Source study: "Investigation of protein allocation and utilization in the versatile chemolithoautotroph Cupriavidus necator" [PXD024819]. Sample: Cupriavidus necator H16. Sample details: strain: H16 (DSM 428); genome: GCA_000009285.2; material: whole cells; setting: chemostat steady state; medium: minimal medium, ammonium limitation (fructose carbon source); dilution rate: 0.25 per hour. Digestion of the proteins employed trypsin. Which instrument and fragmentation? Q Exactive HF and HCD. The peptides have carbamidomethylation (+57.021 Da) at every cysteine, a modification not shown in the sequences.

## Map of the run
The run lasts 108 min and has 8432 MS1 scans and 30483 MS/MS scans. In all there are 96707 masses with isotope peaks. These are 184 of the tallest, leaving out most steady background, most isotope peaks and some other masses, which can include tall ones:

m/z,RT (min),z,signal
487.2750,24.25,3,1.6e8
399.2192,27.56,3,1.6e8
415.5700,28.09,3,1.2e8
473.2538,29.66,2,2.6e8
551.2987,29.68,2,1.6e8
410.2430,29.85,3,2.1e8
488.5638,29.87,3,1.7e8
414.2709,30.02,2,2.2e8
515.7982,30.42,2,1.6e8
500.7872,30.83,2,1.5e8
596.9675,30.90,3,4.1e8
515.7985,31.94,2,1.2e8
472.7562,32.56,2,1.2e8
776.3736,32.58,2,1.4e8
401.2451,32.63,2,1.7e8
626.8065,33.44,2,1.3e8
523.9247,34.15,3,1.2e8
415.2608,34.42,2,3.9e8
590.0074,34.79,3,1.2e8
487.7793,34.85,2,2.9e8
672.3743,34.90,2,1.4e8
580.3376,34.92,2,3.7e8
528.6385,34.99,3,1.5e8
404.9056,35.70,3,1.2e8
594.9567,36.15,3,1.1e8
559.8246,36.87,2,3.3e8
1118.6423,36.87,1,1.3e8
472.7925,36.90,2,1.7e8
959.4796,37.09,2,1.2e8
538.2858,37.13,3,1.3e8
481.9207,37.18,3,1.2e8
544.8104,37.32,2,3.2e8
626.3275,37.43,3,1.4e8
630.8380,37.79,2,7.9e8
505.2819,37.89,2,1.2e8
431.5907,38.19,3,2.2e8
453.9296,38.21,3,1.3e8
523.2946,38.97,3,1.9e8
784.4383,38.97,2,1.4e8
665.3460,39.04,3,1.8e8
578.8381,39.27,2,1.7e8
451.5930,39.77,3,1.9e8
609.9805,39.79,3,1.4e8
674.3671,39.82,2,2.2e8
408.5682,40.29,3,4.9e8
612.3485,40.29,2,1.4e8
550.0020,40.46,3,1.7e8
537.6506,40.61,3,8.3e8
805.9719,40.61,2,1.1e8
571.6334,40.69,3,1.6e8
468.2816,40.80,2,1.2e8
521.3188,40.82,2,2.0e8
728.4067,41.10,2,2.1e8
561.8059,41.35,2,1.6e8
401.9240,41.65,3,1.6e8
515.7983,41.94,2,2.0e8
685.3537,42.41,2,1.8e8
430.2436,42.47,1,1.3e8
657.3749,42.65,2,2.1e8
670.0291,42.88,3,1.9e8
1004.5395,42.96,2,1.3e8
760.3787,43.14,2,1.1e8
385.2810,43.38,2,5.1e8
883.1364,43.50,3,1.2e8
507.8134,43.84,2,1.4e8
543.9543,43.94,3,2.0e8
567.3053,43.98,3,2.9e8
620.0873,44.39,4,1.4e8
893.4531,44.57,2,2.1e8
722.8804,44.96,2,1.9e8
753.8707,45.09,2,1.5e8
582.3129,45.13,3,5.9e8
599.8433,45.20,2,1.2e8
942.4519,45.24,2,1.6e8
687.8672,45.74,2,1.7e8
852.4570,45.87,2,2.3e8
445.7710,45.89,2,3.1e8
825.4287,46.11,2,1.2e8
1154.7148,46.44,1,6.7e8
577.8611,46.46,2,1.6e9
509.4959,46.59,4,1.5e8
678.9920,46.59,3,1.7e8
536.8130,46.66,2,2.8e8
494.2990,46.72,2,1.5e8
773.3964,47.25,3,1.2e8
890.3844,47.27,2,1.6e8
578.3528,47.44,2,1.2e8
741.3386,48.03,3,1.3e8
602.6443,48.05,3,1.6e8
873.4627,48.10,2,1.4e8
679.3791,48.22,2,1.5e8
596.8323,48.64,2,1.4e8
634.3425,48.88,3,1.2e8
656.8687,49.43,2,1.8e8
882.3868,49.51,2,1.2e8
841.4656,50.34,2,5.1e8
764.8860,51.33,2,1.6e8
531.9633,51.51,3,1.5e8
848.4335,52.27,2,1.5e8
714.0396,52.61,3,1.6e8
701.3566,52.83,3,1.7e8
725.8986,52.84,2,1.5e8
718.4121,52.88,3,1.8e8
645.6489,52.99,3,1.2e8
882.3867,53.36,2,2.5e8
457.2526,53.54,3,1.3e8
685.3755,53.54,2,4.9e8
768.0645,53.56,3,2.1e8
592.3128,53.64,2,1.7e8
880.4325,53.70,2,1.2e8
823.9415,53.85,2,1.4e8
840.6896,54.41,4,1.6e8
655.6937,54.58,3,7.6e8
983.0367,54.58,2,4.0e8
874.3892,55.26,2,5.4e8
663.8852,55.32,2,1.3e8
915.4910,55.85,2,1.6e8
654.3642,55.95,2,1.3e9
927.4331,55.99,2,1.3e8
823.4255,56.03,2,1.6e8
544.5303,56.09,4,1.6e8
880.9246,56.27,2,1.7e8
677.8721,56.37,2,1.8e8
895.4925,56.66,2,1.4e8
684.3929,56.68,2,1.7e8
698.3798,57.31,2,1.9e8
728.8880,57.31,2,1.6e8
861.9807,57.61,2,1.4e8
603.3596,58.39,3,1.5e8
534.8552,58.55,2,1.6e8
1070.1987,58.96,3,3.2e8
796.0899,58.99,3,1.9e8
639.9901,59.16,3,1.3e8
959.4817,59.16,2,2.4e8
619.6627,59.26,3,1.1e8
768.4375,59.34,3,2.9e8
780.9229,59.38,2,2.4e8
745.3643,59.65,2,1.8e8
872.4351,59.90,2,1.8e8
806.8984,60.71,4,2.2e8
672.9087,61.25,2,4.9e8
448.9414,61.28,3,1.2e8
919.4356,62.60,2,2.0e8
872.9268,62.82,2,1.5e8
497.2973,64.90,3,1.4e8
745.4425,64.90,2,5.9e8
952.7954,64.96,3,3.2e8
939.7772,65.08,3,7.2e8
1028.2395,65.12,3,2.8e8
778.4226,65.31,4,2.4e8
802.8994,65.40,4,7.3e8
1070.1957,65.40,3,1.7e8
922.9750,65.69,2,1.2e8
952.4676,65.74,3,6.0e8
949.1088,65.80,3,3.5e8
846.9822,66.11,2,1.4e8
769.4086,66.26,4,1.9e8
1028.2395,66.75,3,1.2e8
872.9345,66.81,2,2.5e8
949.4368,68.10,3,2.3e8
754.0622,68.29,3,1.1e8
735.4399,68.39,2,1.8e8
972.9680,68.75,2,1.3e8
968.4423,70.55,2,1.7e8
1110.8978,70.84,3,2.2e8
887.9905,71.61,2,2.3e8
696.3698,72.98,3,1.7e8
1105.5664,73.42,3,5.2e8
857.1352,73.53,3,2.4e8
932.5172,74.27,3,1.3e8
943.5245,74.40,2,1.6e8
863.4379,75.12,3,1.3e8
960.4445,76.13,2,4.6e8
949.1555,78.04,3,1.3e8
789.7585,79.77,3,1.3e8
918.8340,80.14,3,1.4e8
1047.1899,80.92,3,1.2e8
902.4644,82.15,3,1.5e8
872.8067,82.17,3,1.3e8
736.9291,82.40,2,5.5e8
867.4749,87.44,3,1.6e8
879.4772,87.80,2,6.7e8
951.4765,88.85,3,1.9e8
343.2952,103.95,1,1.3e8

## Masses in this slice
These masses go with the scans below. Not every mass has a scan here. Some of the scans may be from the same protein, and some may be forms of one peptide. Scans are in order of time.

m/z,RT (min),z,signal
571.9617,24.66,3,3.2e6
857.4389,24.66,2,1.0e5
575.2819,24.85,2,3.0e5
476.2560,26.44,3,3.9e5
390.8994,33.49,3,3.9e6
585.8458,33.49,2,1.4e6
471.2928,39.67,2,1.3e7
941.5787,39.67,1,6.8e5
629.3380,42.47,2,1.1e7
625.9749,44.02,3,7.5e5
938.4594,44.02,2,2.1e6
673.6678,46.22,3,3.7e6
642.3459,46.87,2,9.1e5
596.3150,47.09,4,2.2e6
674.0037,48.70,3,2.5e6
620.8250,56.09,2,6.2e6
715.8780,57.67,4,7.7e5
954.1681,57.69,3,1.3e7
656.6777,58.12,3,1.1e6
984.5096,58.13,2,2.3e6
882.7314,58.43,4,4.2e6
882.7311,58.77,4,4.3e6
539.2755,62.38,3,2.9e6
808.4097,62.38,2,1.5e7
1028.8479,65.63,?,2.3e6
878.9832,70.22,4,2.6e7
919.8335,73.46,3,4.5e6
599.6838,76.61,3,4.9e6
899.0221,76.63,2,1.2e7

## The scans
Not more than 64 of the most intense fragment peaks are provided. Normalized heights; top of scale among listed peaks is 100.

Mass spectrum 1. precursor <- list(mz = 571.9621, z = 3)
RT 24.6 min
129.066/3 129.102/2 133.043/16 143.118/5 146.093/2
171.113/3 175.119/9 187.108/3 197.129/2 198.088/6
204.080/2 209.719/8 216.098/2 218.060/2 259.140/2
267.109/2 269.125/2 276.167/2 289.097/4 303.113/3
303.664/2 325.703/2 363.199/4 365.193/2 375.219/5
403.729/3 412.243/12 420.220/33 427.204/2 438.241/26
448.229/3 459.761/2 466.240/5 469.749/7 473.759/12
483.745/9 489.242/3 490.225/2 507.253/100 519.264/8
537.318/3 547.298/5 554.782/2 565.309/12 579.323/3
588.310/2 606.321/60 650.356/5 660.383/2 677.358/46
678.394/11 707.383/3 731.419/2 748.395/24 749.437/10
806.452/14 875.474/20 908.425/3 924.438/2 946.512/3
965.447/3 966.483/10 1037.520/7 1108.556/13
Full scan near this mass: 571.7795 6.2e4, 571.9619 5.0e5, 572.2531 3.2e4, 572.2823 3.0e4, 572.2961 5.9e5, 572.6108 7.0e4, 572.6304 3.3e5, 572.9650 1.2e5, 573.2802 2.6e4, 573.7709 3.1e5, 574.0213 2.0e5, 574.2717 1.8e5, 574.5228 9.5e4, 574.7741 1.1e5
Peak identities: {"175.119": "y1", "276.167": "y2", "363.199": "y3", "420.220": "y4", "507.253": "y5", "606.321": "y6", "303.664": "y6^2", "677.358": "y7", "748.395": "y8", "908.425": "y9", "965.447": "y10", "365.193": "b4", "466.240": "b5", "565.309": "b6", "678.394": "b7", "749.437": "b8", "375.219": "b8^2", "806.452": "b9", "403.729": "b9^2", "966.483": "b10", "483.745": "b10^2", "1037.520": "b11", "519.264": "b11^2", "1108.556": "b12", "554.782": "b12^2", "259.140": "y2-NH3", "489.242": "y5-H2O", "490.225": "y5-NH3", "588.310": "y6-H2O", "448.229": "b5-H2O", "547.298": "b6-H2O", "660.383": "b7-H2O", "731.419": "b8-H2O", "129.102": "a2", "537.318": "a6", "129.066": "int(GA)", "143.118": "int(AV-CO)", "171.113": "int(AV)", "187.108": "int(VS)", "218.060": "int(GC)", "289.097": "int(AGC)", "303.113": "int(CAA)", "133.043": "imm. C(cam)"}
Assignment: VGAHTVIAGCAAVSGSTR (0.99)
From: UDP-3-O-acylglucosamine N-acyltransferase (lpxD, Q0KA26)

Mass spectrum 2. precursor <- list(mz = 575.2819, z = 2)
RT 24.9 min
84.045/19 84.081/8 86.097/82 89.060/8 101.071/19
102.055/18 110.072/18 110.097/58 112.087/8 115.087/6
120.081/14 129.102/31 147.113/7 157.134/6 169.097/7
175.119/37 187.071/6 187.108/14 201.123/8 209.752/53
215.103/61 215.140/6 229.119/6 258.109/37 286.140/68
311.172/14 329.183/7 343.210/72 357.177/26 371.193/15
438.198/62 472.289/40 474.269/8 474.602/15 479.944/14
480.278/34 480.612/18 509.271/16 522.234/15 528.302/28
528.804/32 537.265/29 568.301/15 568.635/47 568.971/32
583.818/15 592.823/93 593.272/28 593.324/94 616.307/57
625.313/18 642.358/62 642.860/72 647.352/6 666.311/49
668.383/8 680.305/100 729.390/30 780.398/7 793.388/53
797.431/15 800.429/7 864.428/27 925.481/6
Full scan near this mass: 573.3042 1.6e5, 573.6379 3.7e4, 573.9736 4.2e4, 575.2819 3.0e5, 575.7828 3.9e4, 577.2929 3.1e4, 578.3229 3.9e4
Peak identities: {"175.119": "y1", "522.234": "y4", "593.272": "y5", "680.305": "y6", "793.388": "y7", "864.428": "y8", "215.103": "b2", "286.140": "b3", "357.177": "b4", "616.307": "y6-CH4SO", "729.390": "y7-CH4SO", "800.429": "y8-CH4SO", "187.108": "a2", "329.183": "a4", "258.109": "int(DAA)", "371.193": "int(DAAL)", "84.045": "imm. E-H2O", "86.097": "imm. L/I", "102.055": "imm. E", "112.087": "imm. R-NH3"}
Assignment: VDAALSAAM[Oxidation]ER (0.99)
From: Murein L,D-transpeptidase (E6A55_02715, A0AAE5ZB61)

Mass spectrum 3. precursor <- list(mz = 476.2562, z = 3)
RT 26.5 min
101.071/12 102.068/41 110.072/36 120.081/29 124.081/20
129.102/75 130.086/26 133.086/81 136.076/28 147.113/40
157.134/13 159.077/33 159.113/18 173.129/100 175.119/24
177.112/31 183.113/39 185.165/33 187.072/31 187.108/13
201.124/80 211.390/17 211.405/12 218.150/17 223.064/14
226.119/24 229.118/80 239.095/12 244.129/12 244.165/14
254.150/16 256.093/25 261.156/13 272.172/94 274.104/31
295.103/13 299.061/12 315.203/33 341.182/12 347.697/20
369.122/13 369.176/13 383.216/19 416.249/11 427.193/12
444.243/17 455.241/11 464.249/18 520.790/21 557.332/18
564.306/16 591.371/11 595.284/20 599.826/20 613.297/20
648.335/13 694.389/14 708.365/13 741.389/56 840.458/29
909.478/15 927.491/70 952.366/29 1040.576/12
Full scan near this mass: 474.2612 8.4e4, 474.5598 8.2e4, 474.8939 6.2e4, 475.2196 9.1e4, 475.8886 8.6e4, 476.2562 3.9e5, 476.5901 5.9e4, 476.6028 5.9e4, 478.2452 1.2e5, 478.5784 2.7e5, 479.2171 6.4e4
Peak identities: {"147.113": "y1", "218.150": "y2", "315.203": "y3", "416.249": "y4", "741.389": "y7", "840.458": "y8", "927.491": "y9", "464.249": "y9^2", "1040.576": "y10", "520.790": "y10^2", "564.306": "y11^2", "599.826": "y12^2", "229.118": "b2", "129.102": "y1-H2O", "130.086": "y1-NH3", "909.478": "y9-H2O", "455.241": "y9-H2O^2", "648.335": "y13-H2O^2", "369.176": "b4-H2O", "201.124": "a2", "256.093": "int(DAS-H2O)", "274.104": "int(DAS)", "427.193": "int(STHT)", "110.072": "imm. H"}
Assignment: LDASLSVSTHTPAK (0.99)
From: DUF1173 family protein (PHG322, Q7WX20)

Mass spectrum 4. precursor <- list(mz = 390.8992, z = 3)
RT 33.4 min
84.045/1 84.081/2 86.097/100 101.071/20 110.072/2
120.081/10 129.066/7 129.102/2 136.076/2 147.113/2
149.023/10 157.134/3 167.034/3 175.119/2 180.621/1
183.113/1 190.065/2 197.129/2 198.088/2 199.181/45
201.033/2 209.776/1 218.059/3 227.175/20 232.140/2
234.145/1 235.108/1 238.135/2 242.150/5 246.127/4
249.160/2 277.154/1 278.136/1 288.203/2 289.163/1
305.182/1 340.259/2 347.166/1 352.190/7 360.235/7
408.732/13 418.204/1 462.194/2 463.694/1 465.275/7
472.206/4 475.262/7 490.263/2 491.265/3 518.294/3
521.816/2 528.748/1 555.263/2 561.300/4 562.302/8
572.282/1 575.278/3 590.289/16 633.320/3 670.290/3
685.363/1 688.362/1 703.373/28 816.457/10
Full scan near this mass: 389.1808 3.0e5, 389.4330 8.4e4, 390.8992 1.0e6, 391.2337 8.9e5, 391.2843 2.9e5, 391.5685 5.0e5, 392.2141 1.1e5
Peak identities: {"147.113": "y1", "360.235": "y3", "180.621": "y3^2", "475.262": "y4", "238.135": "y4^2", "590.289": "y5", "703.373": "y6", "352.190": "y6^2", "816.457": "y7", "408.732": "y7^2", "465.275": "y8^2", "521.816": "y9^2", "129.066": "b2", "242.150": "b3", "129.102": "y1-H2O", "572.282": "y5-H2O", "685.363": "y6-H2O", "101.071": "a2", "199.181": "int(II-CO)", "227.175": "int(II)", "340.259": "int(III)", "84.081": "imm. K-NH3", "86.097": "imm. L/I"}
Assignment: GAIIILDDGRK (0.99)
From: 4-hydroxybutyrate dehydrogenase (gbd, Q59104)

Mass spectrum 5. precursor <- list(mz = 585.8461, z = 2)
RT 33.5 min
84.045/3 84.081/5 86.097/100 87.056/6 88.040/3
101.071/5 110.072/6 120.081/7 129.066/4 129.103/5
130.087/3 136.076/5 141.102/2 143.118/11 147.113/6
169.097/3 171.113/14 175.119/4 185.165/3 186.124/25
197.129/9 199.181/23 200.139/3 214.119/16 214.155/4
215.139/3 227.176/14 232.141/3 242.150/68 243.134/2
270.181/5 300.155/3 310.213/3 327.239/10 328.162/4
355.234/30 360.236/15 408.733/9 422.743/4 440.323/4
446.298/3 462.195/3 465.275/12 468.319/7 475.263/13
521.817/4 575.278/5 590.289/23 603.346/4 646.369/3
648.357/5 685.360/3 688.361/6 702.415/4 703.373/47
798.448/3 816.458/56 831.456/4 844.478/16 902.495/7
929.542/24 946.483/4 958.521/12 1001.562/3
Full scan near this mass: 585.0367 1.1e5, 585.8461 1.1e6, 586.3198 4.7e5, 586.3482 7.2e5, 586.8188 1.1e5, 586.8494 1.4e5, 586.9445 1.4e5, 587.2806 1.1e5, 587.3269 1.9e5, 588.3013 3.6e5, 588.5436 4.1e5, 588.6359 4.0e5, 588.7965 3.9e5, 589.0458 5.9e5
The same neutral mass as scan 4, at another charge and at about the same time. Recurring here: scan 4's y3, y4, y5, y6, y7, y7^2, y8^2 and y9^2.
Peak identities: {"147.113": "y1", "360.236": "y3", "475.263": "y4", "590.289": "y5", "703.373": "y6", "816.458": "y7", "408.733": "y7^2", "929.542": "y8", "465.275": "y8^2", "521.817": "y9^2", "129.066": "b2", "242.150": "b3", "355.234": "b4", "468.319": "b5", "129.103": "y1-H2O", "130.087": "y1-NH3", "685.360": "y6-H2O", "798.448": "y7-H2O", "101.071": "a2", "214.155": "a3", "327.239": "a4", "440.323": "a5", "199.181": "int(II-CO)", "227.176": "int(II)", "84.081": "imm. K-NH3", "86.097": "imm. L/I", "88.040": "imm. D"}
Assignment: GAIIILDDGRK (0.99)
From: 4-hydroxybutyrate dehydrogenase (gbd, Q59104)

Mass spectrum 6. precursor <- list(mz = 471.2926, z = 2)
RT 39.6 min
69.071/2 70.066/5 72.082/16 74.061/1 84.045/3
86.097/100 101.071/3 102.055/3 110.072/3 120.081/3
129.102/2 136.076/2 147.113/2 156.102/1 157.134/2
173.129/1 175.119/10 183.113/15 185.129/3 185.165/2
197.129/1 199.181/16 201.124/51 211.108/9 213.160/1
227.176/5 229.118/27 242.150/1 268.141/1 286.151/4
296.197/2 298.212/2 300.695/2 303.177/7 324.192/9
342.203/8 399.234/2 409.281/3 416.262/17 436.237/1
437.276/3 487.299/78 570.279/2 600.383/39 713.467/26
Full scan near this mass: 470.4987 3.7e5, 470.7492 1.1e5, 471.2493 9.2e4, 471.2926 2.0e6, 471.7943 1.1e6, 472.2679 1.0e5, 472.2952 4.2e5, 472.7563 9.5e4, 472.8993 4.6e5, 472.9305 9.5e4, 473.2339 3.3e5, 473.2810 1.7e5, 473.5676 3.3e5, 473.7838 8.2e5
Peak identities: {"175.119": "y1", "303.177": "y2", "416.262": "y3", "487.299": "y4", "600.383": "y5", "300.695": "y5^2", "713.467": "y6", "229.118": "b2", "342.203": "b3", "286.151": "y2-NH3", "399.234": "y3-NH3", "211.108": "b2-H2O", "324.192": "b3-H2O", "437.276": "b4-H2O", "102.055": "a1", "201.124": "a2", "157.134": "int(IA-CO)", "185.129": "int(IA)", "185.165": "int(VL-CO)", "199.181": "int(LI-CO)", "213.160": "int(VL)", "227.176": "int(LI)", "242.150": "int(LQ)", "298.212": "int(LIA)", "72.082": "imm. V", "84.045": "imm. E-H2O", "86.097": "imm. L/I", "101.071": "imm. Q"}
Assignment: EVLIALQR (0.99)
From: Formate-dependent phosphoribosylglycinamide formyltransferase (purT, Q0KAH8)

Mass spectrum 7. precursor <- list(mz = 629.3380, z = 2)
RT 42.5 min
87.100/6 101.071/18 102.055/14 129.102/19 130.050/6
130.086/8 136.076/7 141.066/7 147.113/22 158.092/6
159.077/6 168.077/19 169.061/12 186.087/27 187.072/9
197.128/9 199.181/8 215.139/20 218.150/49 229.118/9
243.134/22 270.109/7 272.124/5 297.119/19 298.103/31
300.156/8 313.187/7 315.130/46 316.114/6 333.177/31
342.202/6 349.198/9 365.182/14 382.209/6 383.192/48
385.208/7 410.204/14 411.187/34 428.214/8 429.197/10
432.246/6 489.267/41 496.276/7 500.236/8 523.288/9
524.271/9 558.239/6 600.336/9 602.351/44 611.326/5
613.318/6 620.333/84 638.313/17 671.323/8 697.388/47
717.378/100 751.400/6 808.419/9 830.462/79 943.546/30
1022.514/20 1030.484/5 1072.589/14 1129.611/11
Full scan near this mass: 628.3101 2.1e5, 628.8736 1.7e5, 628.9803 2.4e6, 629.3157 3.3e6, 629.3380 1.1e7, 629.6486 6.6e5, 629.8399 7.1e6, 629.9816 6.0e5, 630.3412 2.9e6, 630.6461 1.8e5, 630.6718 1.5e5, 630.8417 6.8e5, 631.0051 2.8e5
Peak identities: {"147.113": "y1", "218.150": "y2", "333.177": "y3", "432.246": "y4", "489.267": "y5", "602.351": "y6", "717.378": "y7", "830.462": "y8", "943.546": "y9", "1072.589": "y10", "1129.611": "y11", "186.087": "b2", "315.130": "b3", "428.214": "b4", "129.102": "y1-H2O", "130.086": "y1-NH3", "168.077": "b2-H2O", "169.061": "b2-NH3", "297.119": "b3-H2O", "298.103": "b3-NH3", "410.204": "b4-H2O", "411.187": "b4-NH3", "523.288": "b5-H2O", "524.271": "b5-NH3", "638.313": "b6-H2O", "751.400": "b7-H2O", "808.419": "b8-H2O", "1022.514": "b10-H2O", "101.071": "a1", "158.092": "a2", "620.333": "prec-H2O^2", "159.077": "int(GE-CO)", "187.072": "int(GE)", "215.139": "int(EI-CO)", "229.118": "int(ID)", "243.134": "int(EI)", "272.124": "int(GVD)", "300.156": "int(GEI)", "342.202": "int(IID)", "385.208": "int(DLGV)", "102.055": "imm. E"}
Assignment: QGEIIDLGVDAK (0.99)
From: Protein RecA (recA, Q0KE78)

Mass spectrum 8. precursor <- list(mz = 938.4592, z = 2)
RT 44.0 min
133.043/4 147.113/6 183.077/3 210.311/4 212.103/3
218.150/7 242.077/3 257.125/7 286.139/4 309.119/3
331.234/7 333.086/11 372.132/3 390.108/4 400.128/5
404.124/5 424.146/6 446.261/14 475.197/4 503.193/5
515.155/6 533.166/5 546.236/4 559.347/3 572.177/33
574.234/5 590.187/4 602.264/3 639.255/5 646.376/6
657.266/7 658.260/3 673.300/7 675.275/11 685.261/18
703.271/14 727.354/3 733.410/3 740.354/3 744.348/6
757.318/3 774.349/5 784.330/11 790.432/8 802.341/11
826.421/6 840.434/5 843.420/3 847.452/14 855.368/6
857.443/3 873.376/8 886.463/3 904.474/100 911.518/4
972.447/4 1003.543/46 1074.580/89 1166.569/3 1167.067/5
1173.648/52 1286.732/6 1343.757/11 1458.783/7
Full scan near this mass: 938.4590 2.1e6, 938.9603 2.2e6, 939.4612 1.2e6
Peak identities: {"147.113": "y1", "218.150": "y2", "331.234": "y3", "446.261": "y4", "559.347": "y5", "646.376": "y6", "733.410": "y7", "790.432": "y8", "847.452": "y9", "904.474": "y10", "1003.543": "y11", "1074.580": "y12", "1173.648": "y13", "1286.732": "y14", "1343.757": "y15", "1458.783": "y16", "533.166": "b5", "590.187": "b6", "703.271": "b7", "802.341": "b8", "873.376": "b9", "972.447": "b10", "886.463": "y10-H2O", "183.077": "b2-H2O", "400.128": "b4-H2O", "515.155": "b5-H2O", "572.177": "b6-H2O", "685.261": "b7-H2O", "784.330": "b8-H2O", "855.368": "b9-H2O", "675.275": "a7", "774.349": "a8", "286.139": "int(DGL)", "333.086": "int(GCD)", "390.108": "int(GCDG)", "404.124": "int(AGCD)", "133.043": "imm. C(cam)"}
Assignment: EAGCDGLVAVGGGSSIDLAK (0.99)
From: 4-hydroxybutyrate dehydrogenase (gbd, Q59104)

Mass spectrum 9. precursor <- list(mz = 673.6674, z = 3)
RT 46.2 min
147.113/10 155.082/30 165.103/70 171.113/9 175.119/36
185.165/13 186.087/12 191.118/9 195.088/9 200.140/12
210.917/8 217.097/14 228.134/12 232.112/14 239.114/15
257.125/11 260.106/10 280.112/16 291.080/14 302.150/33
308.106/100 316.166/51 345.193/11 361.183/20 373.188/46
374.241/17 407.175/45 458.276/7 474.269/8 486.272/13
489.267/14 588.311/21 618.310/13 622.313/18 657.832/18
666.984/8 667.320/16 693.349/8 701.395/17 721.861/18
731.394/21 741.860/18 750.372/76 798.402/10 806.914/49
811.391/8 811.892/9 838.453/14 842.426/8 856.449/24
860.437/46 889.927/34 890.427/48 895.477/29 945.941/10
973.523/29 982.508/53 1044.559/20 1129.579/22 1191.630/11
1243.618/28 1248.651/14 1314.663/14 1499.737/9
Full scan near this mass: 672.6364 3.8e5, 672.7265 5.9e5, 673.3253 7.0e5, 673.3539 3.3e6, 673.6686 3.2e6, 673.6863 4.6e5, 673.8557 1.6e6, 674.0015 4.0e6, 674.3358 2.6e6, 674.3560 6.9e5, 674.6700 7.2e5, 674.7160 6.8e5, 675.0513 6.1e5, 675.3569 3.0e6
Peak identities: {"175.119": "y1", "361.183": "y3", "474.269": "y4", "588.311": "y5", "701.395": "y6", "838.453": "y7", "895.477": "y8", "982.508": "y9", "1129.579": "y10", "1243.618": "y11", "622.313": "y11^2", "1314.663": "y12", "657.832": "y12^2", "693.349": "y13^2", "721.861": "y14^2", "1499.737": "y15", "750.372": "y15^2", "806.914": "y16^2", "856.449": "y17^2", "308.106": "b2", "407.175": "b3", "890.427": "b9", "741.860": "y15-NH3^2", "798.402": "y16-NH3^2", "280.112": "a2", "171.113": "int(IG)", "186.087": "int(AN)", "195.088": "int(GH)", "200.140": "int(LN-CO)", "228.134": "int(LN)", "232.112": "int(CV-CO)", "257.125": "int(AAN)", "260.106": "int(CV)"}
Assignment: FCVIGGAANFSGHLNIADR (0.99)
From: UDP-3-O-acylglucosamine N-acyltransferase (lpxD, Q0KA26)

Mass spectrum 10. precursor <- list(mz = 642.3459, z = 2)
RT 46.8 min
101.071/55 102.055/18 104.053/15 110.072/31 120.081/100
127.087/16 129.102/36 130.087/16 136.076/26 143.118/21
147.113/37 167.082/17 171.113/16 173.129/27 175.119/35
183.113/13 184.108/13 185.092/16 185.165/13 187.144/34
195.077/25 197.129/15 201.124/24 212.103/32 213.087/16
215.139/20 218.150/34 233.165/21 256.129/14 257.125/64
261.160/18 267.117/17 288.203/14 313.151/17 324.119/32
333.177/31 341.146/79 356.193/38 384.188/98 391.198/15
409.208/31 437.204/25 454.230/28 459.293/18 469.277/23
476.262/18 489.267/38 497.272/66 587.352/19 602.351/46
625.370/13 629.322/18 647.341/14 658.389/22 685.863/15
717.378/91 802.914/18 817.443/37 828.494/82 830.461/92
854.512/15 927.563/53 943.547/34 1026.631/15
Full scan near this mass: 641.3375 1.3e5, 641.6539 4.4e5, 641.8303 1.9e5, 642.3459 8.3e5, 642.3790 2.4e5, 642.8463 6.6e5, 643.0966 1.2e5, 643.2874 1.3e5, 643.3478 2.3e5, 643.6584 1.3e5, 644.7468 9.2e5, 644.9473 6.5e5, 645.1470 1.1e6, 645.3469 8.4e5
Relative to scan 7, the neutral mass is about 26.02 Da heavier. Shared peaks include that scan's y1, y2, y3, y5, y6, y7, y8 and y9. Moved by the same mass: scan 7's b2 to 212.103, b3 to 341.146, b4 to 454.230.
Peak identities: {"147.113": "y1", "218.150": "y2", "333.177": "y3", "489.267": "y5", "602.351": "y6", "717.378": "y7", "830.461": "y8", "943.547": "y9", "212.103": "b2", "341.146": "b3", "454.230": "b4", "129.102": "y1-H2O", "130.087": "y1-NH3", "201.124": "y2-NH3", "195.077": "b2-NH3", "324.119": "b3-NH3", "437.204": "b4-NH3", "127.087": "a1", "184.108": "a2", "313.151": "a3", "101.071": "imm. Q", "102.055": "imm. E"}
Assignment: [Delta:H(2)C(2)]-QGEIIDLGVDAK (0.80)
From: Protein RecA (recA, Q0KE78), if the peptide is right

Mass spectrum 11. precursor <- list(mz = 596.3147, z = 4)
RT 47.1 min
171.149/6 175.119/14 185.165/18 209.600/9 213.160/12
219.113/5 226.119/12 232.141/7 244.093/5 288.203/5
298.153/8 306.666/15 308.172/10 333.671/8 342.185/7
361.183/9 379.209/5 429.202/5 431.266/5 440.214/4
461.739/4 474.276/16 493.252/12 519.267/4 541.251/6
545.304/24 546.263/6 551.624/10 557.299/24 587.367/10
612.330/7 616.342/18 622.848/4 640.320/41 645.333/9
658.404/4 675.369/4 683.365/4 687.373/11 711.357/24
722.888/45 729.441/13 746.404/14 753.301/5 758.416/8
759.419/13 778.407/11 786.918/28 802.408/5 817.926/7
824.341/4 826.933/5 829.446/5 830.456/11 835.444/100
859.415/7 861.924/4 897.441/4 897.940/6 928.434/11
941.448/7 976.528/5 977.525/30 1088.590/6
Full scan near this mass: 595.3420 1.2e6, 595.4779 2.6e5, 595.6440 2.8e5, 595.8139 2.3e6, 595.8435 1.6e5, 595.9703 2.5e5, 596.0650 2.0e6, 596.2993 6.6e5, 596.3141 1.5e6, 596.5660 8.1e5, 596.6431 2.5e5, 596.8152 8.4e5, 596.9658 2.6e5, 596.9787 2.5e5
Peak identities: {"175.119": "y1", "288.203": "y2", "587.367": "y4", "658.404": "y5", "729.441": "y6", "1088.590": "y9", "622.848": "y10^2", "687.373": "y11^2", "722.888": "y12^2", "786.918": "y13^2", "835.444": "y14^2", "557.299": "y14^3", "308.172": "b3", "379.209": "b4", "493.252": "b5", "640.320": "b6", "711.357": "b7", "861.924": "b16^2", "897.441": "b17^2", "778.407": "y13-NH3^2", "826.933": "y14-NH3^2", "612.330": "a6", "683.365": "a7", "219.113": "int(FA)", "226.119": "int(PQ)", "897.940": "b17^2 iso1"}
Assignment: AVHANFAPQAERPFDAAIWLR selected as M+2 (0.99)
From: Murein L,D-transpeptidase (E6A55_02715, A0AAE5ZB61)

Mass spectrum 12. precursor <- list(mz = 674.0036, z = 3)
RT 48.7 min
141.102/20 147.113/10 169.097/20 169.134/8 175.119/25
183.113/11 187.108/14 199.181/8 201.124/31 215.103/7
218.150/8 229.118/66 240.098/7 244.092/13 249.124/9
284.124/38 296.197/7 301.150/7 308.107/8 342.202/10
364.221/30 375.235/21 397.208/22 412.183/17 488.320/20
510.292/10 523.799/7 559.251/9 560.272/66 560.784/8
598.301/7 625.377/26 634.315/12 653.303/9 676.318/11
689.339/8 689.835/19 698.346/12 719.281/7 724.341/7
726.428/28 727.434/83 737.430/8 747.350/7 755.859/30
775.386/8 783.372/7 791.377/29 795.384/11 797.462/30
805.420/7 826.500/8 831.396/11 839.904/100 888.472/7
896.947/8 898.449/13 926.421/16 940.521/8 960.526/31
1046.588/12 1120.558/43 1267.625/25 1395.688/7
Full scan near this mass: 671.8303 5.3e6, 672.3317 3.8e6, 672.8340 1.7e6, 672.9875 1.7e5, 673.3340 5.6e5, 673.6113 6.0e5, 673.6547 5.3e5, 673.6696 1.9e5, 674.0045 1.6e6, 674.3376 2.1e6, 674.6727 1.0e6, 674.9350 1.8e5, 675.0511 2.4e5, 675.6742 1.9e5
Peak identities: {"175.119": "y1", "375.235": "y3", "488.320": "y4", "625.377": "y5", "726.428": "y6", "797.462": "y7", "960.526": "y8", "1120.558": "y9", "560.784": "y9^2", "1267.625": "y10", "634.315": "y10^2", "1395.688": "y11", "698.346": "y11^2", "755.859": "y12^2", "791.377": "y13^2", "839.904": "y14^2", "560.272": "y14^3", "229.118": "b2", "342.202": "b3", "510.292": "b5", "689.339": "y11-H2O^2", "689.835": "y11-NH3^2", "747.350": "y12-NH3^2", "831.396": "y14-NH3^2", "201.124": "a2", "141.102": "int(PA-CO)", "169.097": "int(PA)", "244.092": "int(DQ)", "284.124": "int(PAD)", "308.107": "int(FC)", "397.208": "int(DLPA)", "412.183": "int(PADQ)", "559.251": "int(PADQF)", "719.281": "int(PADQFC)"}
Assignment: LDLPADQFCYATHLTVR (0.99)
From: Thioesterase (H16_A3190, Q0K6V6)
Probable co-eluting peptide: DVAMHVAAMKPVSLSAEQVPADLIAK, charge 4, m/z 673.61; its peaks: y1 147.113, b2 215.103, y2 218.150, b6 653.303, b7 724.341, y7 727.434, b8 795.384, y8 826.500, b9 926.421

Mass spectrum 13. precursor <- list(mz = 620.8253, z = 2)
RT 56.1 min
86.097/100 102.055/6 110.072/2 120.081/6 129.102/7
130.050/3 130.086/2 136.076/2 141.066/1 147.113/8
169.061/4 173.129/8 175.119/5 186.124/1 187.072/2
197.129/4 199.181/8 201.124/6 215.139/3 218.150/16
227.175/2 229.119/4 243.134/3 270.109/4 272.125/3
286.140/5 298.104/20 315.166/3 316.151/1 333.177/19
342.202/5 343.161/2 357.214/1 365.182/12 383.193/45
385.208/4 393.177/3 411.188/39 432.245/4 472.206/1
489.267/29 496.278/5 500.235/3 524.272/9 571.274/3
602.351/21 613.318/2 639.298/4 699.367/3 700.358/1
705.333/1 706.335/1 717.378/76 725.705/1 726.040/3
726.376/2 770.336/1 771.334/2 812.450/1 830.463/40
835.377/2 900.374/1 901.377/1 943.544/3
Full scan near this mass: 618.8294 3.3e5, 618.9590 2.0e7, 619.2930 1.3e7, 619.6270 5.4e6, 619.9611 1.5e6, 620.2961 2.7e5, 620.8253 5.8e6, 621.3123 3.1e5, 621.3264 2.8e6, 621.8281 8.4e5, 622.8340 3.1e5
Relative to scan 7, this peptide measures about 17.03 Da lighter. The peaks in common include that scan's y2, y3, y4, y5, y6, y7, y8 and y9. Shifted by that mass: scan 7's b2 to 169.061, b3 to 298.104, b4 to 411.188.
Peak identities: {"147.113": "y1", "218.150": "y2", "333.177": "y3", "432.245": "y4", "489.267": "y5", "602.351": "y6", "717.378": "y7", "830.463": "y8", "943.544": "y9", "169.061": "b2", "298.104": "b3", "411.188": "b4", "524.272": "b5", "639.298": "b6", "129.102": "y1-H2O", "130.086": "y1-NH3", "201.124": "y2-NH3", "315.166": "y3-H2O", "316.151": "y3-NH3", "699.367": "y7-H2O", "700.358": "y7-NH3", "812.450": "y8-H2O", "393.177": "b4-H2O", "141.066": "a2", "270.109": "a3", "383.193": "a4", "496.278": "a5", "187.072": "int(GE)", "199.181": "int(II-CO)", "215.139": "int(EI-CO)", "227.175": "int(II)", "229.119": "int(ID)", "243.134": "int(EI)", "272.125": "int(GVD)", "286.140": "int(DLG)", "342.202": "int(IID)", "343.161": "int(GVDA)", "385.208": "int(DLGV)", "86.097": "imm. L/I", "102.055": "imm. E"}
Assignment: [Gln->pyro-Glu]-QGEIIDLGVDAK (0.99)
From: Protein RecA (recA, Q0KE78)

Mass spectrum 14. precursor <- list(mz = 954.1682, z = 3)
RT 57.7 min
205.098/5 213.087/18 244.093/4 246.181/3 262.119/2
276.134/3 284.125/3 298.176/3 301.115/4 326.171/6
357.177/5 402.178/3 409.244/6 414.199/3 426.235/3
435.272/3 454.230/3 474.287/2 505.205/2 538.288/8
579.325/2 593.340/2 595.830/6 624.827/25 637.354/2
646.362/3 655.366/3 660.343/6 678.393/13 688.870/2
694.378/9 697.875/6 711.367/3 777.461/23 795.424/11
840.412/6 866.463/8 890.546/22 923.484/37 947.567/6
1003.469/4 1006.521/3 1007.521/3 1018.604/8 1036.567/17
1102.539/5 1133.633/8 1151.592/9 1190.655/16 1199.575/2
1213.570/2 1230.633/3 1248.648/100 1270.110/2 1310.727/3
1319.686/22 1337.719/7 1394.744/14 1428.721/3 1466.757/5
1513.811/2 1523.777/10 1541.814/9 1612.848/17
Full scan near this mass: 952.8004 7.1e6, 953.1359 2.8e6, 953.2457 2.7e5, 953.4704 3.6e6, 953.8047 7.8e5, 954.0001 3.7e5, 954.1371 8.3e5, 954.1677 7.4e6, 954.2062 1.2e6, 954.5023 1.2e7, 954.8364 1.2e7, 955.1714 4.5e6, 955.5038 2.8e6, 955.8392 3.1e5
Peak identities: {"246.181": "y2", "409.244": "y3", "538.288": "y4", "637.354": "y5", "694.378": "y6", "795.424": "y7", "866.463": "y8", "923.484": "y9", "1036.567": "y10", "1151.592": "y11", "1248.648": "y12", "624.827": "y12^2", "1319.686": "y13", "660.343": "y13^2", "1466.757": "y14", "1523.777": "y15", "435.272": "b4", "579.325": "b6", "678.393": "b7", "777.461": "b8", "890.546": "b9", "947.567": "b10", "474.287": "b10^2", "1018.604": "b11", "1133.633": "b12", "1190.655": "b13", "595.830": "b13^2", "1337.719": "b14", "1394.744": "b15", "697.875": "b15^2", "1541.814": "b16", "1612.848": "b17", "1230.633": "y12-H2O", "688.870": "b15-H2O^2", "1513.811": "a16", "205.098": "int(GF)", "213.087": "int(PD)", "244.093": "int(GAD)", "262.119": "int(GFG)", "276.134": "int(GFA)", "284.125": "int(APD)", "301.115": "int(GADG)", "326.171": "int(PDI)", "357.177": "int(IGAD)", "454.230": "int(PDIGA)"}
Assignment: AILHSGVVIGADGFGFAPDIGATGVEYVK (0.99)
From: UDP-3-O-acylglucosamine N-acyltransferase (lpxD, Q0KA26)

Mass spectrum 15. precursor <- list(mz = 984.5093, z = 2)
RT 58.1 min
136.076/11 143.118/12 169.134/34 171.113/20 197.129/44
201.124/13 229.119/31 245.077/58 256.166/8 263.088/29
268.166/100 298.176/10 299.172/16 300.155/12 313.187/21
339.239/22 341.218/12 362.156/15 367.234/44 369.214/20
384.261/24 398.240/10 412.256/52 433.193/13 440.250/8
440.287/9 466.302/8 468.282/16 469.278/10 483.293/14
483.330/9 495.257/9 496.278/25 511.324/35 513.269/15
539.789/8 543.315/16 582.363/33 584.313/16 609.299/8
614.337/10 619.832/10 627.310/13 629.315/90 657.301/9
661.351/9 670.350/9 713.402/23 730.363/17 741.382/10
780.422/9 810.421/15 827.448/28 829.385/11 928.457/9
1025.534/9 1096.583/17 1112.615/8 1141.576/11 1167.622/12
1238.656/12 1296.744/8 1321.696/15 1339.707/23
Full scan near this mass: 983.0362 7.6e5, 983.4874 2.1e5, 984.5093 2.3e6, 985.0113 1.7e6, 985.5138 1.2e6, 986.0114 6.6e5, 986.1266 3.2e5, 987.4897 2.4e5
Peak identities: {"263.088": "y2", "362.156": "y3", "433.193": "y4", "629.315": "y6", "730.363": "y7", "1141.576": "y12", "256.166": "b3", "313.187": "b4", "412.256": "b5", "511.324": "b6", "582.363": "b7", "713.402": "b8", "827.448": "b9", "1096.583": "b12", "1167.622": "b13", "1238.656": "b14", "1339.707": "b15", "245.077": "y2-H2O", "810.421": "b9-NH3", "1321.696": "b15-H2O", "384.261": "a5", "483.330": "a6", "143.118": "int(LG-CO)", "169.134": "int(PV-CO)", "171.113": "int(LG)", "197.129": "int(PV)", "201.124": "int(VE-CO)", "229.119": "int(VE)", "268.166": "int(PVA)", "298.176": "int(TPV)", "300.155": "int(AVE)", "341.218": "int(ALGV)", "367.234": "int(PVAV)", "369.214": "int(ATPV)", "496.278": "int(PVAVE)", "513.269": "int(PTAAAT)"}
Assignment: AALGVVAMNPTAAATPVAVED (0.99)
From: Protein RecA (recA, Q0KE78)

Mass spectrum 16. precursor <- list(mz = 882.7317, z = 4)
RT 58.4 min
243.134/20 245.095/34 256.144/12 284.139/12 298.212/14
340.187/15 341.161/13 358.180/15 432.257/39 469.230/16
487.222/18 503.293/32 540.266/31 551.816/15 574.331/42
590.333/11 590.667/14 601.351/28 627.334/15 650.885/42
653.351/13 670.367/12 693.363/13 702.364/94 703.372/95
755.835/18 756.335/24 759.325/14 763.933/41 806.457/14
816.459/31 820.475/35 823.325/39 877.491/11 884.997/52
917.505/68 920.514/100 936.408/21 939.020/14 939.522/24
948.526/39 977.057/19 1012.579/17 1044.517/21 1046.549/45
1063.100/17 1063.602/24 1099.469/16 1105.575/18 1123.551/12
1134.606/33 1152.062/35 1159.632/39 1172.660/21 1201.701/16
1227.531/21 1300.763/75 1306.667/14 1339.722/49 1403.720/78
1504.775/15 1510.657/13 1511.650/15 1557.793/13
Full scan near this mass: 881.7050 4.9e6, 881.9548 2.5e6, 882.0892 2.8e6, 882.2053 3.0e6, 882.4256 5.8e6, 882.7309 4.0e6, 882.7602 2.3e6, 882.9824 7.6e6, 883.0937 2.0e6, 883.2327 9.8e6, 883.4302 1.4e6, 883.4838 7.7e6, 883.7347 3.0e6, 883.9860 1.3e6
Peak identities: {"432.257": "y4", "503.293": "y5", "574.331": "y6", "703.372": "y7", "816.459": "y8", "917.505": "y9", "1046.549": "y10", "1159.632": "y11", "1306.667": "y12", "1403.720": "y13", "702.364": "y13^2", "1504.775": "y14", "298.212": "b3", "627.334": "b6", "551.816": "b10^2", "1201.701": "b11", "601.351": "b11^2", "1300.763": "b12", "650.885": "b12^2", "763.933": "b14^2", "820.475": "b15^2", "884.997": "b16^2", "590.333": "b16^3", "920.514": "b17^2", "977.057": "b18^2", "1012.579": "b19^2", "1063.100": "b20^2", "1339.722": "y13-CH4SO", "670.367": "y13-CH4SO^2", "693.363": "y13-H2O^2", "1557.793": "y15-H2O", "1105.575": "y21-H2O^2", "243.134": "int(IE)", "245.095": "int(PM[Oxidation])", "340.187": "int(PEI)", "358.180": "int(PM[Oxidation]L)", "469.230": "int(PEIE)", "487.222": "int(PM[Oxidation]LE)", "540.266": "int(PEIEA)", "653.351": "int(PEIEAI)", "590.667": "b16^3 iso1", "1063.602": "b20^2 iso1"}
Assignment: ALIEAEKPHLVVPEIEAIATPM[Oxidation]LETLEAAGTVR (0.99)
From: Formate-dependent phosphoribosylglycinamide formyltransferase (purT, Q0KAH8)

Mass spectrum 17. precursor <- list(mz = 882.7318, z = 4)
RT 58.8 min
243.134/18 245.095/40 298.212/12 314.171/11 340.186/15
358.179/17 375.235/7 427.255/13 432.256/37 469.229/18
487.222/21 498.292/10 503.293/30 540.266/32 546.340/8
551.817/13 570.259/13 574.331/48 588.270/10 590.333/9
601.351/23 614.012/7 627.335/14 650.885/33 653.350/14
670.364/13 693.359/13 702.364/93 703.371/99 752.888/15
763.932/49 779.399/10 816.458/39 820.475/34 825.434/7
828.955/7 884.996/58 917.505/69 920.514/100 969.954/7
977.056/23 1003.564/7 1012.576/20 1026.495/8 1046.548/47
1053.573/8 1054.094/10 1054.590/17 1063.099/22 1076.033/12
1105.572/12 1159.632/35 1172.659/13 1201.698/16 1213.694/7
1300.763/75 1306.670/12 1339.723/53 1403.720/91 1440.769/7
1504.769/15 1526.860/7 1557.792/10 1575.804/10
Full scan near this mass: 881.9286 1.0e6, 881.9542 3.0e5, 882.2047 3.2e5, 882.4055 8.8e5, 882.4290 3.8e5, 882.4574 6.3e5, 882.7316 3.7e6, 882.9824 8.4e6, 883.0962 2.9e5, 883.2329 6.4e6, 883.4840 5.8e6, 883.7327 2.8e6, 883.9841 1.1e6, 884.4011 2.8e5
Same precursor as scan 16 and at about the same time. Recurring here: that scan's y8, y9, y10, y11, y12, y13, y13^2 and y14.
Peak identities: {"375.235": "y3", "432.256": "y4", "503.293": "y5", "574.331": "y6", "703.371": "y7", "816.458": "y8", "917.505": "y9", "1046.548": "y10", "1159.632": "y11", "1306.670": "y12", "1403.720": "y13", "702.364": "y13^2", "1504.769": "y14", "752.888": "y14^2", "1575.804": "y15", "298.212": "b3", "427.255": "b4", "498.292": "b5", "627.335": "b6", "551.817": "b10^2", "1201.698": "b11", "601.351": "b11^2", "1300.763": "b12", "650.885": "b12^2", "1526.860": "b14", "763.932": "b14^2", "820.475": "b15^2", "884.996": "b16^2", "590.333": "b16^3", "920.514": "b17^2", "614.012": "b17^3", "977.056": "b18^2", "1012.576": "b19^2", "1063.099": "b20^2", "1339.723": "y13-CH4SO", "670.364": "y13-CH4SO^2", "693.359": "y13-H2O^2", "1440.769": "y14-CH4SO", "1557.792": "y15-H2O", "779.399": "y15-H2O^2", "1105.572": "y21-H2O^2", "1003.564": "b19-H2O^2", "1054.094": "b20-H2O^2", "1054.590": "b20-NH3^2", "243.134": "int(IE)", "245.095": "int(PM[Oxidation])", "314.171": "int(IEA)", "340.186": "int(PEI)", "358.179": "int(PM[Oxidation]L)", "469.229": "int(PEIE)", "487.222": "int(PM[Oxidation]LE)", "540.266": "int(PEIEA)", "546.340": "int(PHLVV)", "588.270": "int(PM[Oxidation]LET)", "653.350": "int(PEIEAI)"}
Assignment: ALIEAEKPHLVVPEIEAIATPM[Oxidation]LETLEAAGTVR (0.99)
From: Formate-dependent phosphoribosylglycinamide formyltransferase (purT, Q0KAH8)

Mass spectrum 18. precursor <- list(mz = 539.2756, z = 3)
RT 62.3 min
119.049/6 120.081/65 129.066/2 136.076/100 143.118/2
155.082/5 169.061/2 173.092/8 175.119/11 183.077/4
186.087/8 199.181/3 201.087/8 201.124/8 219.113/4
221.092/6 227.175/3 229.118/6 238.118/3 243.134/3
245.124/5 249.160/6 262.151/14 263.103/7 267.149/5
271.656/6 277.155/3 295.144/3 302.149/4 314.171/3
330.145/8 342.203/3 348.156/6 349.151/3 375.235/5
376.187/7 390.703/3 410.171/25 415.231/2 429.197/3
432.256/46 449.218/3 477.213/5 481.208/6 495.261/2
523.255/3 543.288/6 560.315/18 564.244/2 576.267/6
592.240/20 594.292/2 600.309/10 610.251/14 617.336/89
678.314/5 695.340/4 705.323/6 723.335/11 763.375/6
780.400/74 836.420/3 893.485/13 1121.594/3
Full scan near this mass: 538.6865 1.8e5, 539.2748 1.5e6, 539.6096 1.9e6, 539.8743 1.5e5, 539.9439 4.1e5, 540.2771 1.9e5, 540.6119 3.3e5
Peak identities: {"175.119": "y1", "262.151": "y2", "375.235": "y3", "432.256": "y4", "560.315": "y5", "617.336": "y6", "780.400": "y7", "390.703": "y7^2", "893.485": "y8", "1121.594": "y10", "201.087": "b2", "348.156": "b3", "610.251": "b5", "723.335": "b6", "836.420": "b7", "245.124": "y2-NH3", "415.231": "y4-NH3", "543.288": "y5-NH3", "271.656": "y5-H2O^2", "600.309": "y6-NH3", "763.375": "y7-NH3", "183.077": "b2-H2O", "330.145": "b3-H2O", "477.213": "b4-H2O", "592.240": "b5-H2O", "705.323": "b6-H2O", "173.092": "a2", "695.340": "a6", "186.087": "int(GQ)", "199.181": "int(IL-CO)", "201.124": "int(IS)", "219.113": "int(AF)", "221.092": "int(YG)", "227.175": "int(IL)", "229.118": "int(DI)", "249.160": "int(LY-CO)", "263.103": "int(FD)", "267.149": "int(FF-CO)", "277.155": "int(LY)", "295.144": "int(FF)", "342.203": "int(DIL)", "349.151": "int(YGQ)", "376.187": "int(FDI)", "410.171": "int(FFD)", "481.208": "int(AFFD)", "523.255": "int(FFDI)", "120.081": "imm. F", "136.076": "imm. Y"}
Assignment: EAFFDILYGQGISR (0.99)
From: Protein RecA (recA, Q0KE78)

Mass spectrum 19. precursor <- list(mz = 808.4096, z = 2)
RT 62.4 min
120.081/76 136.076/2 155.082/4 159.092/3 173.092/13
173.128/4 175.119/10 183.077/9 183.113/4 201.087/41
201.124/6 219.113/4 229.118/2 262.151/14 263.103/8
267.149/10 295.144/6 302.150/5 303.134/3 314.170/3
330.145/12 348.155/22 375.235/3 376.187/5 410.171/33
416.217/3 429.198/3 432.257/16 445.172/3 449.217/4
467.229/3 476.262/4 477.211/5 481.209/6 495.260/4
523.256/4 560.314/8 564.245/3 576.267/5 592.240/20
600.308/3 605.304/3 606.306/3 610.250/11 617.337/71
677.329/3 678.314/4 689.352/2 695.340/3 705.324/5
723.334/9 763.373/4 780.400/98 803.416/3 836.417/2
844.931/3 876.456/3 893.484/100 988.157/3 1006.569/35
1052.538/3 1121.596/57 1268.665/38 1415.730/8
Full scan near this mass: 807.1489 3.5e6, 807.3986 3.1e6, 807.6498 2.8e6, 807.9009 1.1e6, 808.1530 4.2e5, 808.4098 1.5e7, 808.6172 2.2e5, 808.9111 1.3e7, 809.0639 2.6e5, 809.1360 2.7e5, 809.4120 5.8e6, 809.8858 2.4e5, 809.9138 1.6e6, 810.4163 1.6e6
The same neutral mass as scan 18, in a different charge state and at about the same time. Recurring here: that scan's y2, y3, y4, y5, y6, y7, y8 and y10.
Peak identities: {"175.119": "y1", "262.151": "y2", "375.235": "y3", "432.257": "y4", "560.314": "y5", "617.337": "y6", "780.400": "y7", "893.484": "y8", "1006.569": "y9", "1121.596": "y10", "1268.665": "y11", "1415.730": "y12", "201.087": "b2", "348.155": "b3", "610.250": "b5", "723.334": "b6", "836.417": "b7", "600.308": "y6-NH3", "763.373": "y7-NH3", "876.456": "y8-NH3", "183.077": "b2-H2O", "330.145": "b3-H2O", "477.211": "b4-H2O", "592.240": "b5-H2O", "705.324": "b6-H2O", "173.092": "a2", "695.340": "a6", "173.128": "int(IS-CO)", "183.113": "int(IS-H2O)", "201.124": "int(IS)", "219.113": "int(AF)", "229.118": "int(DI)", "263.103": "int(FD)", "267.149": "int(FF-CO)", "295.144": "int(FF)", "376.187": "int(FDI)", "410.171": "int(FFD)", "481.209": "int(AFFD)", "523.256": "int(FFDI)", "120.081": "imm. F", "136.076": "imm. Y"}
Assignment: EAFFDILYGQGISR (0.99)
From: Protein RecA (recA, Q0KE78)

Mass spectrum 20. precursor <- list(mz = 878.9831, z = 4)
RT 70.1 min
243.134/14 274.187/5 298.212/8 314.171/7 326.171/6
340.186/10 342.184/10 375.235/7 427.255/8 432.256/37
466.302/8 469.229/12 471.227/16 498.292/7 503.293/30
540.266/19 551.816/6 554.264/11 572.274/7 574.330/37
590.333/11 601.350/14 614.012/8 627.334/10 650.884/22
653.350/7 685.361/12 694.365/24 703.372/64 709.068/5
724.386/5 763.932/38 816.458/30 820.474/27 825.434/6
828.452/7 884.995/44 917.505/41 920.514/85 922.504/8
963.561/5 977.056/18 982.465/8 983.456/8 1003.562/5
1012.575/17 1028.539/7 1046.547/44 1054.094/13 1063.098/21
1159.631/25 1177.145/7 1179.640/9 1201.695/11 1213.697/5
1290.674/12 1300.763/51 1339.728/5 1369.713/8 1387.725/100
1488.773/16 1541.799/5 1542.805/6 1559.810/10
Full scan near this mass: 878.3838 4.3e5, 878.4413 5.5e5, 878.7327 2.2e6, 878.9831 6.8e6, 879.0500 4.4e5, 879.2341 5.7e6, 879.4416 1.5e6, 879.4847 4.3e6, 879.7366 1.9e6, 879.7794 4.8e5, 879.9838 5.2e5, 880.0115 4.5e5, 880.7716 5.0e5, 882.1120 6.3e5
Peak identities: {"274.187": "y2", "375.235": "y3", "432.256": "y4", "503.293": "y5", "574.330": "y6", "703.372": "y7", "816.458": "y8", "917.505": "y9", "1046.547": "y10", "1159.631": "y11", "1290.674": "y12", "1387.725": "y13", "694.365": "y13^2", "1488.773": "y14", "1559.810": "y15", "298.212": "b3", "427.255": "b4", "498.292": "b5", "627.334": "b6", "551.816": "b10^2", "1201.695": "b11", "601.350": "b11^2", "1300.763": "b12", "650.884": "b12^2", "763.932": "b14^2", "820.474": "b15^2", "884.995": "b16^2", "590.333": "b16^3", "920.514": "b17^2", "614.012": "b17^3", "977.056": "b18^2", "1012.575": "b19^2", "1063.098": "b20^2", "709.068": "b20^3", "1177.145": "b22^2", "685.361": "y7-H2O", "1028.539": "y10-H2O", "1369.713": "y13-H2O", "1541.799": "y15-H2O", "1003.562": "b19-H2O^2", "1054.094": "b20-H2O^2", "1339.728": "b25-H2O^2", "243.134": "int(IE)", "314.171": "int(IEA)", "326.171": "int(VPE)", "340.186": "int(PEI)", "342.184": "int(PML)", "469.229": "int(PEIE)", "471.227": "int(PMLE)", "540.266": "int(PEIEA)", "572.274": "int(PMLET)", "653.350": "int(PEIEAI)", "1542.805": "y15-H2O iso1"}
Assignment: ALIEAEKPHLVVPEIEAIATPMLETLEAAGTVR selected as M+1 (0.99)
From: Formate-dependent phosphoribosylglycinamide formyltransferase (purT, Q0KAH8)

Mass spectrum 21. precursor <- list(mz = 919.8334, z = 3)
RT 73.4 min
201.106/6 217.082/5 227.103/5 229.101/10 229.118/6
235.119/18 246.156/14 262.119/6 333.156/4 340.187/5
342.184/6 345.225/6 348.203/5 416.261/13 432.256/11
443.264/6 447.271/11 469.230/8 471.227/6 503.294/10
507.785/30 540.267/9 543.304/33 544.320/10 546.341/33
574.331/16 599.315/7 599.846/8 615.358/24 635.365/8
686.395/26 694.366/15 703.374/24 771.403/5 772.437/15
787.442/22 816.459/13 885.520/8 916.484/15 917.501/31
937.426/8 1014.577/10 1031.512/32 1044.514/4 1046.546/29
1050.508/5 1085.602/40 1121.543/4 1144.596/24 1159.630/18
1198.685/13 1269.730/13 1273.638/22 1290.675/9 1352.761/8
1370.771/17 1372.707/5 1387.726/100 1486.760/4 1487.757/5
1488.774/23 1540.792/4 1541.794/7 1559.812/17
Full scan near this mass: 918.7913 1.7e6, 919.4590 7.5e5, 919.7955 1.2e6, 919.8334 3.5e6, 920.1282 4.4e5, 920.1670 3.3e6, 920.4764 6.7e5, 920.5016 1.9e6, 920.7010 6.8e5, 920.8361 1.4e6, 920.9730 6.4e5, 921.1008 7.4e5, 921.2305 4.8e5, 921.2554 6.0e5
Compared with scan 16, this peptide measures about 770.42 Da lighter. Recurring here: scan 16's y4, y5, y6, y7, y8, y9, y10 and y11.
Peak identities: {"432.256": "y4", "503.294": "y5", "574.331": "y6", "703.374": "y7", "816.459": "y8", "917.501": "y9", "1046.546": "y10", "1159.630": "y11", "1290.675": "y12", "1387.726": "y13", "694.366": "y13^2", "1488.774": "y14", "1559.812": "y15", "235.119": "b2", "348.203": "b3", "447.271": "b4", "546.341": "b5", "772.437": "b7", "885.520": "b8", "443.264": "b8^2", "507.785": "b9^2", "1085.602": "b10", "543.304": "b10^2", "1198.685": "b11", "599.846": "b11^2", "1269.730": "b12", "635.365": "b12^2", "1370.771": "b13", "1273.638": "y12-NH3", "1541.794": "y15-H2O", "771.403": "y15-H2O^2", "1352.761": "b13-H2O", "201.106": "int(PM-CO)", "227.103": "int(PE)", "229.101": "int(PM)", "340.187": "int(PEI)", "342.184": "int(PML)", "469.230": "int(PEIE)", "471.227": "int(PMLE)", "540.267": "int(PEIEA)"}
Assignment: PHLVVPEIEAIATPMLETLEAAGTVR (0.99)
From: Formate-dependent phosphoribosylglycinamide formyltransferase (purT, Q0KAH8)

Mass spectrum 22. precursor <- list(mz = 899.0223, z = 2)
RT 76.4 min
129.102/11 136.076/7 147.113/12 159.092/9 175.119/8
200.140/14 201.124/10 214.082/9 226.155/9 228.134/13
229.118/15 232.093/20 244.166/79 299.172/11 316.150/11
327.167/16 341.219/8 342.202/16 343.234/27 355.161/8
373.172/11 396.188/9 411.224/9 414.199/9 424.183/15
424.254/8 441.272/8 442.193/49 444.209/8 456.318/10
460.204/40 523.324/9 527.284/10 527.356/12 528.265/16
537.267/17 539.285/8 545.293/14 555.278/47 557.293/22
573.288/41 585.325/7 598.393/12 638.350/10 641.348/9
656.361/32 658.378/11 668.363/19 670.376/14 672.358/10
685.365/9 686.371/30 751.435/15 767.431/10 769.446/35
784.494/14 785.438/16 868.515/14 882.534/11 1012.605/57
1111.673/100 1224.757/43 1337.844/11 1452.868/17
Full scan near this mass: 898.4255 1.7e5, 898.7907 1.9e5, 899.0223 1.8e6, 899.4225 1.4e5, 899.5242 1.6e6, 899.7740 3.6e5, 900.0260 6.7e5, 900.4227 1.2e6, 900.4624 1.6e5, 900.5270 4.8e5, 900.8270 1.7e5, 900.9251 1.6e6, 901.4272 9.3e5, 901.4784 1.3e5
Peak identities: {"147.113": "y1", "244.166": "y2", "343.234": "y3", "456.318": "y4", "527.356": "y5", "598.393": "y6", "784.494": "y8", "1012.605": "y10", "1111.673": "y11", "1224.757": "y12", "1337.844": "y13", "1452.868": "y14", "232.093": "b3", "460.204": "b5", "573.288": "b6", "686.371": "b7", "785.438": "b8", "129.102": "y1-H2O", "226.155": "y2-H2O", "214.082": "b3-H2O", "327.167": "b4-H2O", "442.193": "b5-H2O", "555.278": "b6-H2O", "668.363": "b7-H2O", "767.431": "b8-H2O", "545.293": "a6", "658.378": "a7", "201.124": "int(SI)", "229.118": "int(ID)", "316.150": "int(SID)", "342.202": "int(IDL)", "373.172": "int(GSID)", "441.272": "int(DLIV)"}
Assignment: SGSIDLIVIDSVAALVPK (0.99)
From: Protein RecA (recA, Q0KE78)

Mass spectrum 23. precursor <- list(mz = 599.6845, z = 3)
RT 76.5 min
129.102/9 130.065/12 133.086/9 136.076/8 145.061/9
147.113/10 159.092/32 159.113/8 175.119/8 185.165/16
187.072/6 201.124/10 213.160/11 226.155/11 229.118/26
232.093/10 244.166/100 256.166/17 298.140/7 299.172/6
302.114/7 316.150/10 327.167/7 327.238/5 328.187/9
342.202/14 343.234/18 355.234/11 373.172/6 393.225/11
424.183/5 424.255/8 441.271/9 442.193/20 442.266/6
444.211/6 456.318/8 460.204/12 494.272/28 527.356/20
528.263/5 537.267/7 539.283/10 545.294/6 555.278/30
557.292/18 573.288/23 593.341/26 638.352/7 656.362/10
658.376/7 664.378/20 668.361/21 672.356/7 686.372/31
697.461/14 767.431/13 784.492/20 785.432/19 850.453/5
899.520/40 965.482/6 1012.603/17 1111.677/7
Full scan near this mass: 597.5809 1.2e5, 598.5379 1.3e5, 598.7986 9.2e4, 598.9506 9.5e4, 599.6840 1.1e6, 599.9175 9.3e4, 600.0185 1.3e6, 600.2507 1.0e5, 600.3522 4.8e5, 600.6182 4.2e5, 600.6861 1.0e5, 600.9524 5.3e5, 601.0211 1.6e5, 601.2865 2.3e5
The same neutral mass as scan 22, at another charge and at about the same time. The peaks in common include that scan's y1, y2, y3, y4, y5, y8, y10 and y11.
Peak identities: {"147.113": "y1", "244.166": "y2", "343.234": "y3", "456.318": "y4", "527.356": "y5", "697.461": "y7", "784.492": "y8", "899.520": "y9", "1012.603": "y10", "1111.677": "y11", "145.061": "b2", "232.093": "b3", "460.204": "b5", "573.288": "b6", "686.372": "b7", "129.102": "y1-H2O", "226.155": "y2-H2O", "327.167": "b4-H2O", "442.193": "b5-H2O", "555.278": "b6-H2O", "668.361": "b7-H2O", "767.431": "b8-H2O", "545.294": "a6", "658.376": "a7", "185.165": "int(IV-CO)", "201.124": "int(SI)", "213.160": "int(IV)", "229.118": "int(ID)", "256.166": "int(AAL)", "298.140": "int(SID-H2O)", "316.150": "int(SID)", "328.187": "int(VID)", "342.202": "int(IDL)", "355.234": "int(VAAL)", "373.172": "int(GSID)", "441.271": "int(DLIV)"}
Assignment: SGSIDLIVIDSVAALVPK (0.99)
From: Protein RecA (recA, Q0KE78)
Probable co-eluting peptide: ADWDAYLDWAVTAFR, charge 3, m/z 600.62; its peaks: y1 175.119, b2 187.072, y3 393.225, y4 494.272, y5 593.341, y6 664.378, y7 850.453, y8 965.482

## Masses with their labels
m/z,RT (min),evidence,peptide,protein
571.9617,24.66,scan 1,VGAHTVIAGCAAVSGSTR,lpxD
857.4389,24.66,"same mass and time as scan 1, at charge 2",VGAHTVIAGCAAVSGSTR,lpxD
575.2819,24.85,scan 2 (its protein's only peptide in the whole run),VDAALSAAM[Oxidation]ER,"Murein L,D-transpeptidase (A0AAE5ZB61) (rests on one peptide)"
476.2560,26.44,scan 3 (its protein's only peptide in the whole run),LDASLSVSTHTPAK,PHG322 (rests on one peptide)
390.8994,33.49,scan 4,GAIIILDDGRK,gbd
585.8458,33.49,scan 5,GAIIILDDGRK,gbd
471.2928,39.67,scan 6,EVLIALQR,purT
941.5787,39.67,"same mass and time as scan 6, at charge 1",EVLIALQR,purT
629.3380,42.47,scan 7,QGEIIDLGVDAK,recA
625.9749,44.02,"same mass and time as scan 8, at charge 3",EAGCDGLVAVGGGSSIDLAK,gbd
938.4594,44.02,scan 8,EAGCDGLVAVGGGSSIDLAK,gbd
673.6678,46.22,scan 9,FCVIGGAANFSGHLNIADR,lpxD
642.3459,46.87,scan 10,[Delta:H(2)C(2)]-QGEIIDLGVDAK (uncertain),"recA, if the peptide is right"
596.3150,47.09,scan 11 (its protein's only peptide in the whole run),AVHANFAPQAERPFDAAIWLR selected as M+2,"Murein L,D-transpeptidase (A0AAE5ZB61) (rests on one peptide)"
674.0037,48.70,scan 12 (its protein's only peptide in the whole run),LDLPADQFCYATHLTVR,Thioesterase (Q0K6V6) (rests on one peptide)
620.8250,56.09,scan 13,[Gln->pyro-Glu]-QGEIIDLGVDAK,recA
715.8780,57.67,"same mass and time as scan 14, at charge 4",AILHSGVVIGADGFGFAPDIGATGVEYVK,lpxD
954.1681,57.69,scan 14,AILHSGVVIGADGFGFAPDIGATGVEYVK,lpxD
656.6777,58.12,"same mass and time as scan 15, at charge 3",AALGVVAMNPTAAATPVAVED,recA
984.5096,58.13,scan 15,AALGVVAMNPTAAATPVAVED,recA
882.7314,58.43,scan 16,ALIEAEKPHLVVPEIEAIATPM[Oxidation]LETLEAAGTVR,purT
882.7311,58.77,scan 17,ALIEAEKPHLVVPEIEAIATPM[Oxidation]LETLEAAGTVR,purT
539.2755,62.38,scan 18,EAFFDILYGQGISR,recA
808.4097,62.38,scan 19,EAFFDILYGQGISR,recA
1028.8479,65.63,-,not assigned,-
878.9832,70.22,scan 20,ALIEAEKPHLVVPEIEAIATPMLETLEAAGTVR selected as M+1,purT
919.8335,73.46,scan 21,PHLVVPEIEAIATPMLETLEAAGTVR,purT
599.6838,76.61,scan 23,SGSIDLIVIDSVAALVPK,recA
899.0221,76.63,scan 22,SGSIDLIVIDSVAALVPK,recA

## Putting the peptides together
- Scans 1, 9 and 14: 3 peptides of UDP-3-O-acylglucosamine N-acyltransferase (lpxD, Q0KA26). These scans cover residues 179-207, 256-273 and 277-295 of its 363 residues.
- Scans 2 and 11: 2 peptides of Murein L,D-transpeptidase (E6A55_02715, A0AAE5ZB61). These scans cover residues 91-101 and 115-135 of its 530 residues.
- Scans 4, 5 and 8: 2 peptides of 4-hydroxybutyrate dehydrogenase (gbd, Q59104). These scans cover residues 82-101 and 149-159 of its 382 residues.
- Scans 6, 16, 17, 20 and 21: 3 peptides of Formate-dependent phosphoribosylglycinamide formyltransferase (purT, Q0KAH8). These scans cover residues 26-33 and 69-101 of its 401 residues.
- Scans 7, 13, 15, 18, 19, 22 and 23: 4 peptides of Protein RecA (recA, Q0KE78). These scans cover residues 144-161, 266-291 and 334-354 of its 354 residues. Scan 10 may belong here too.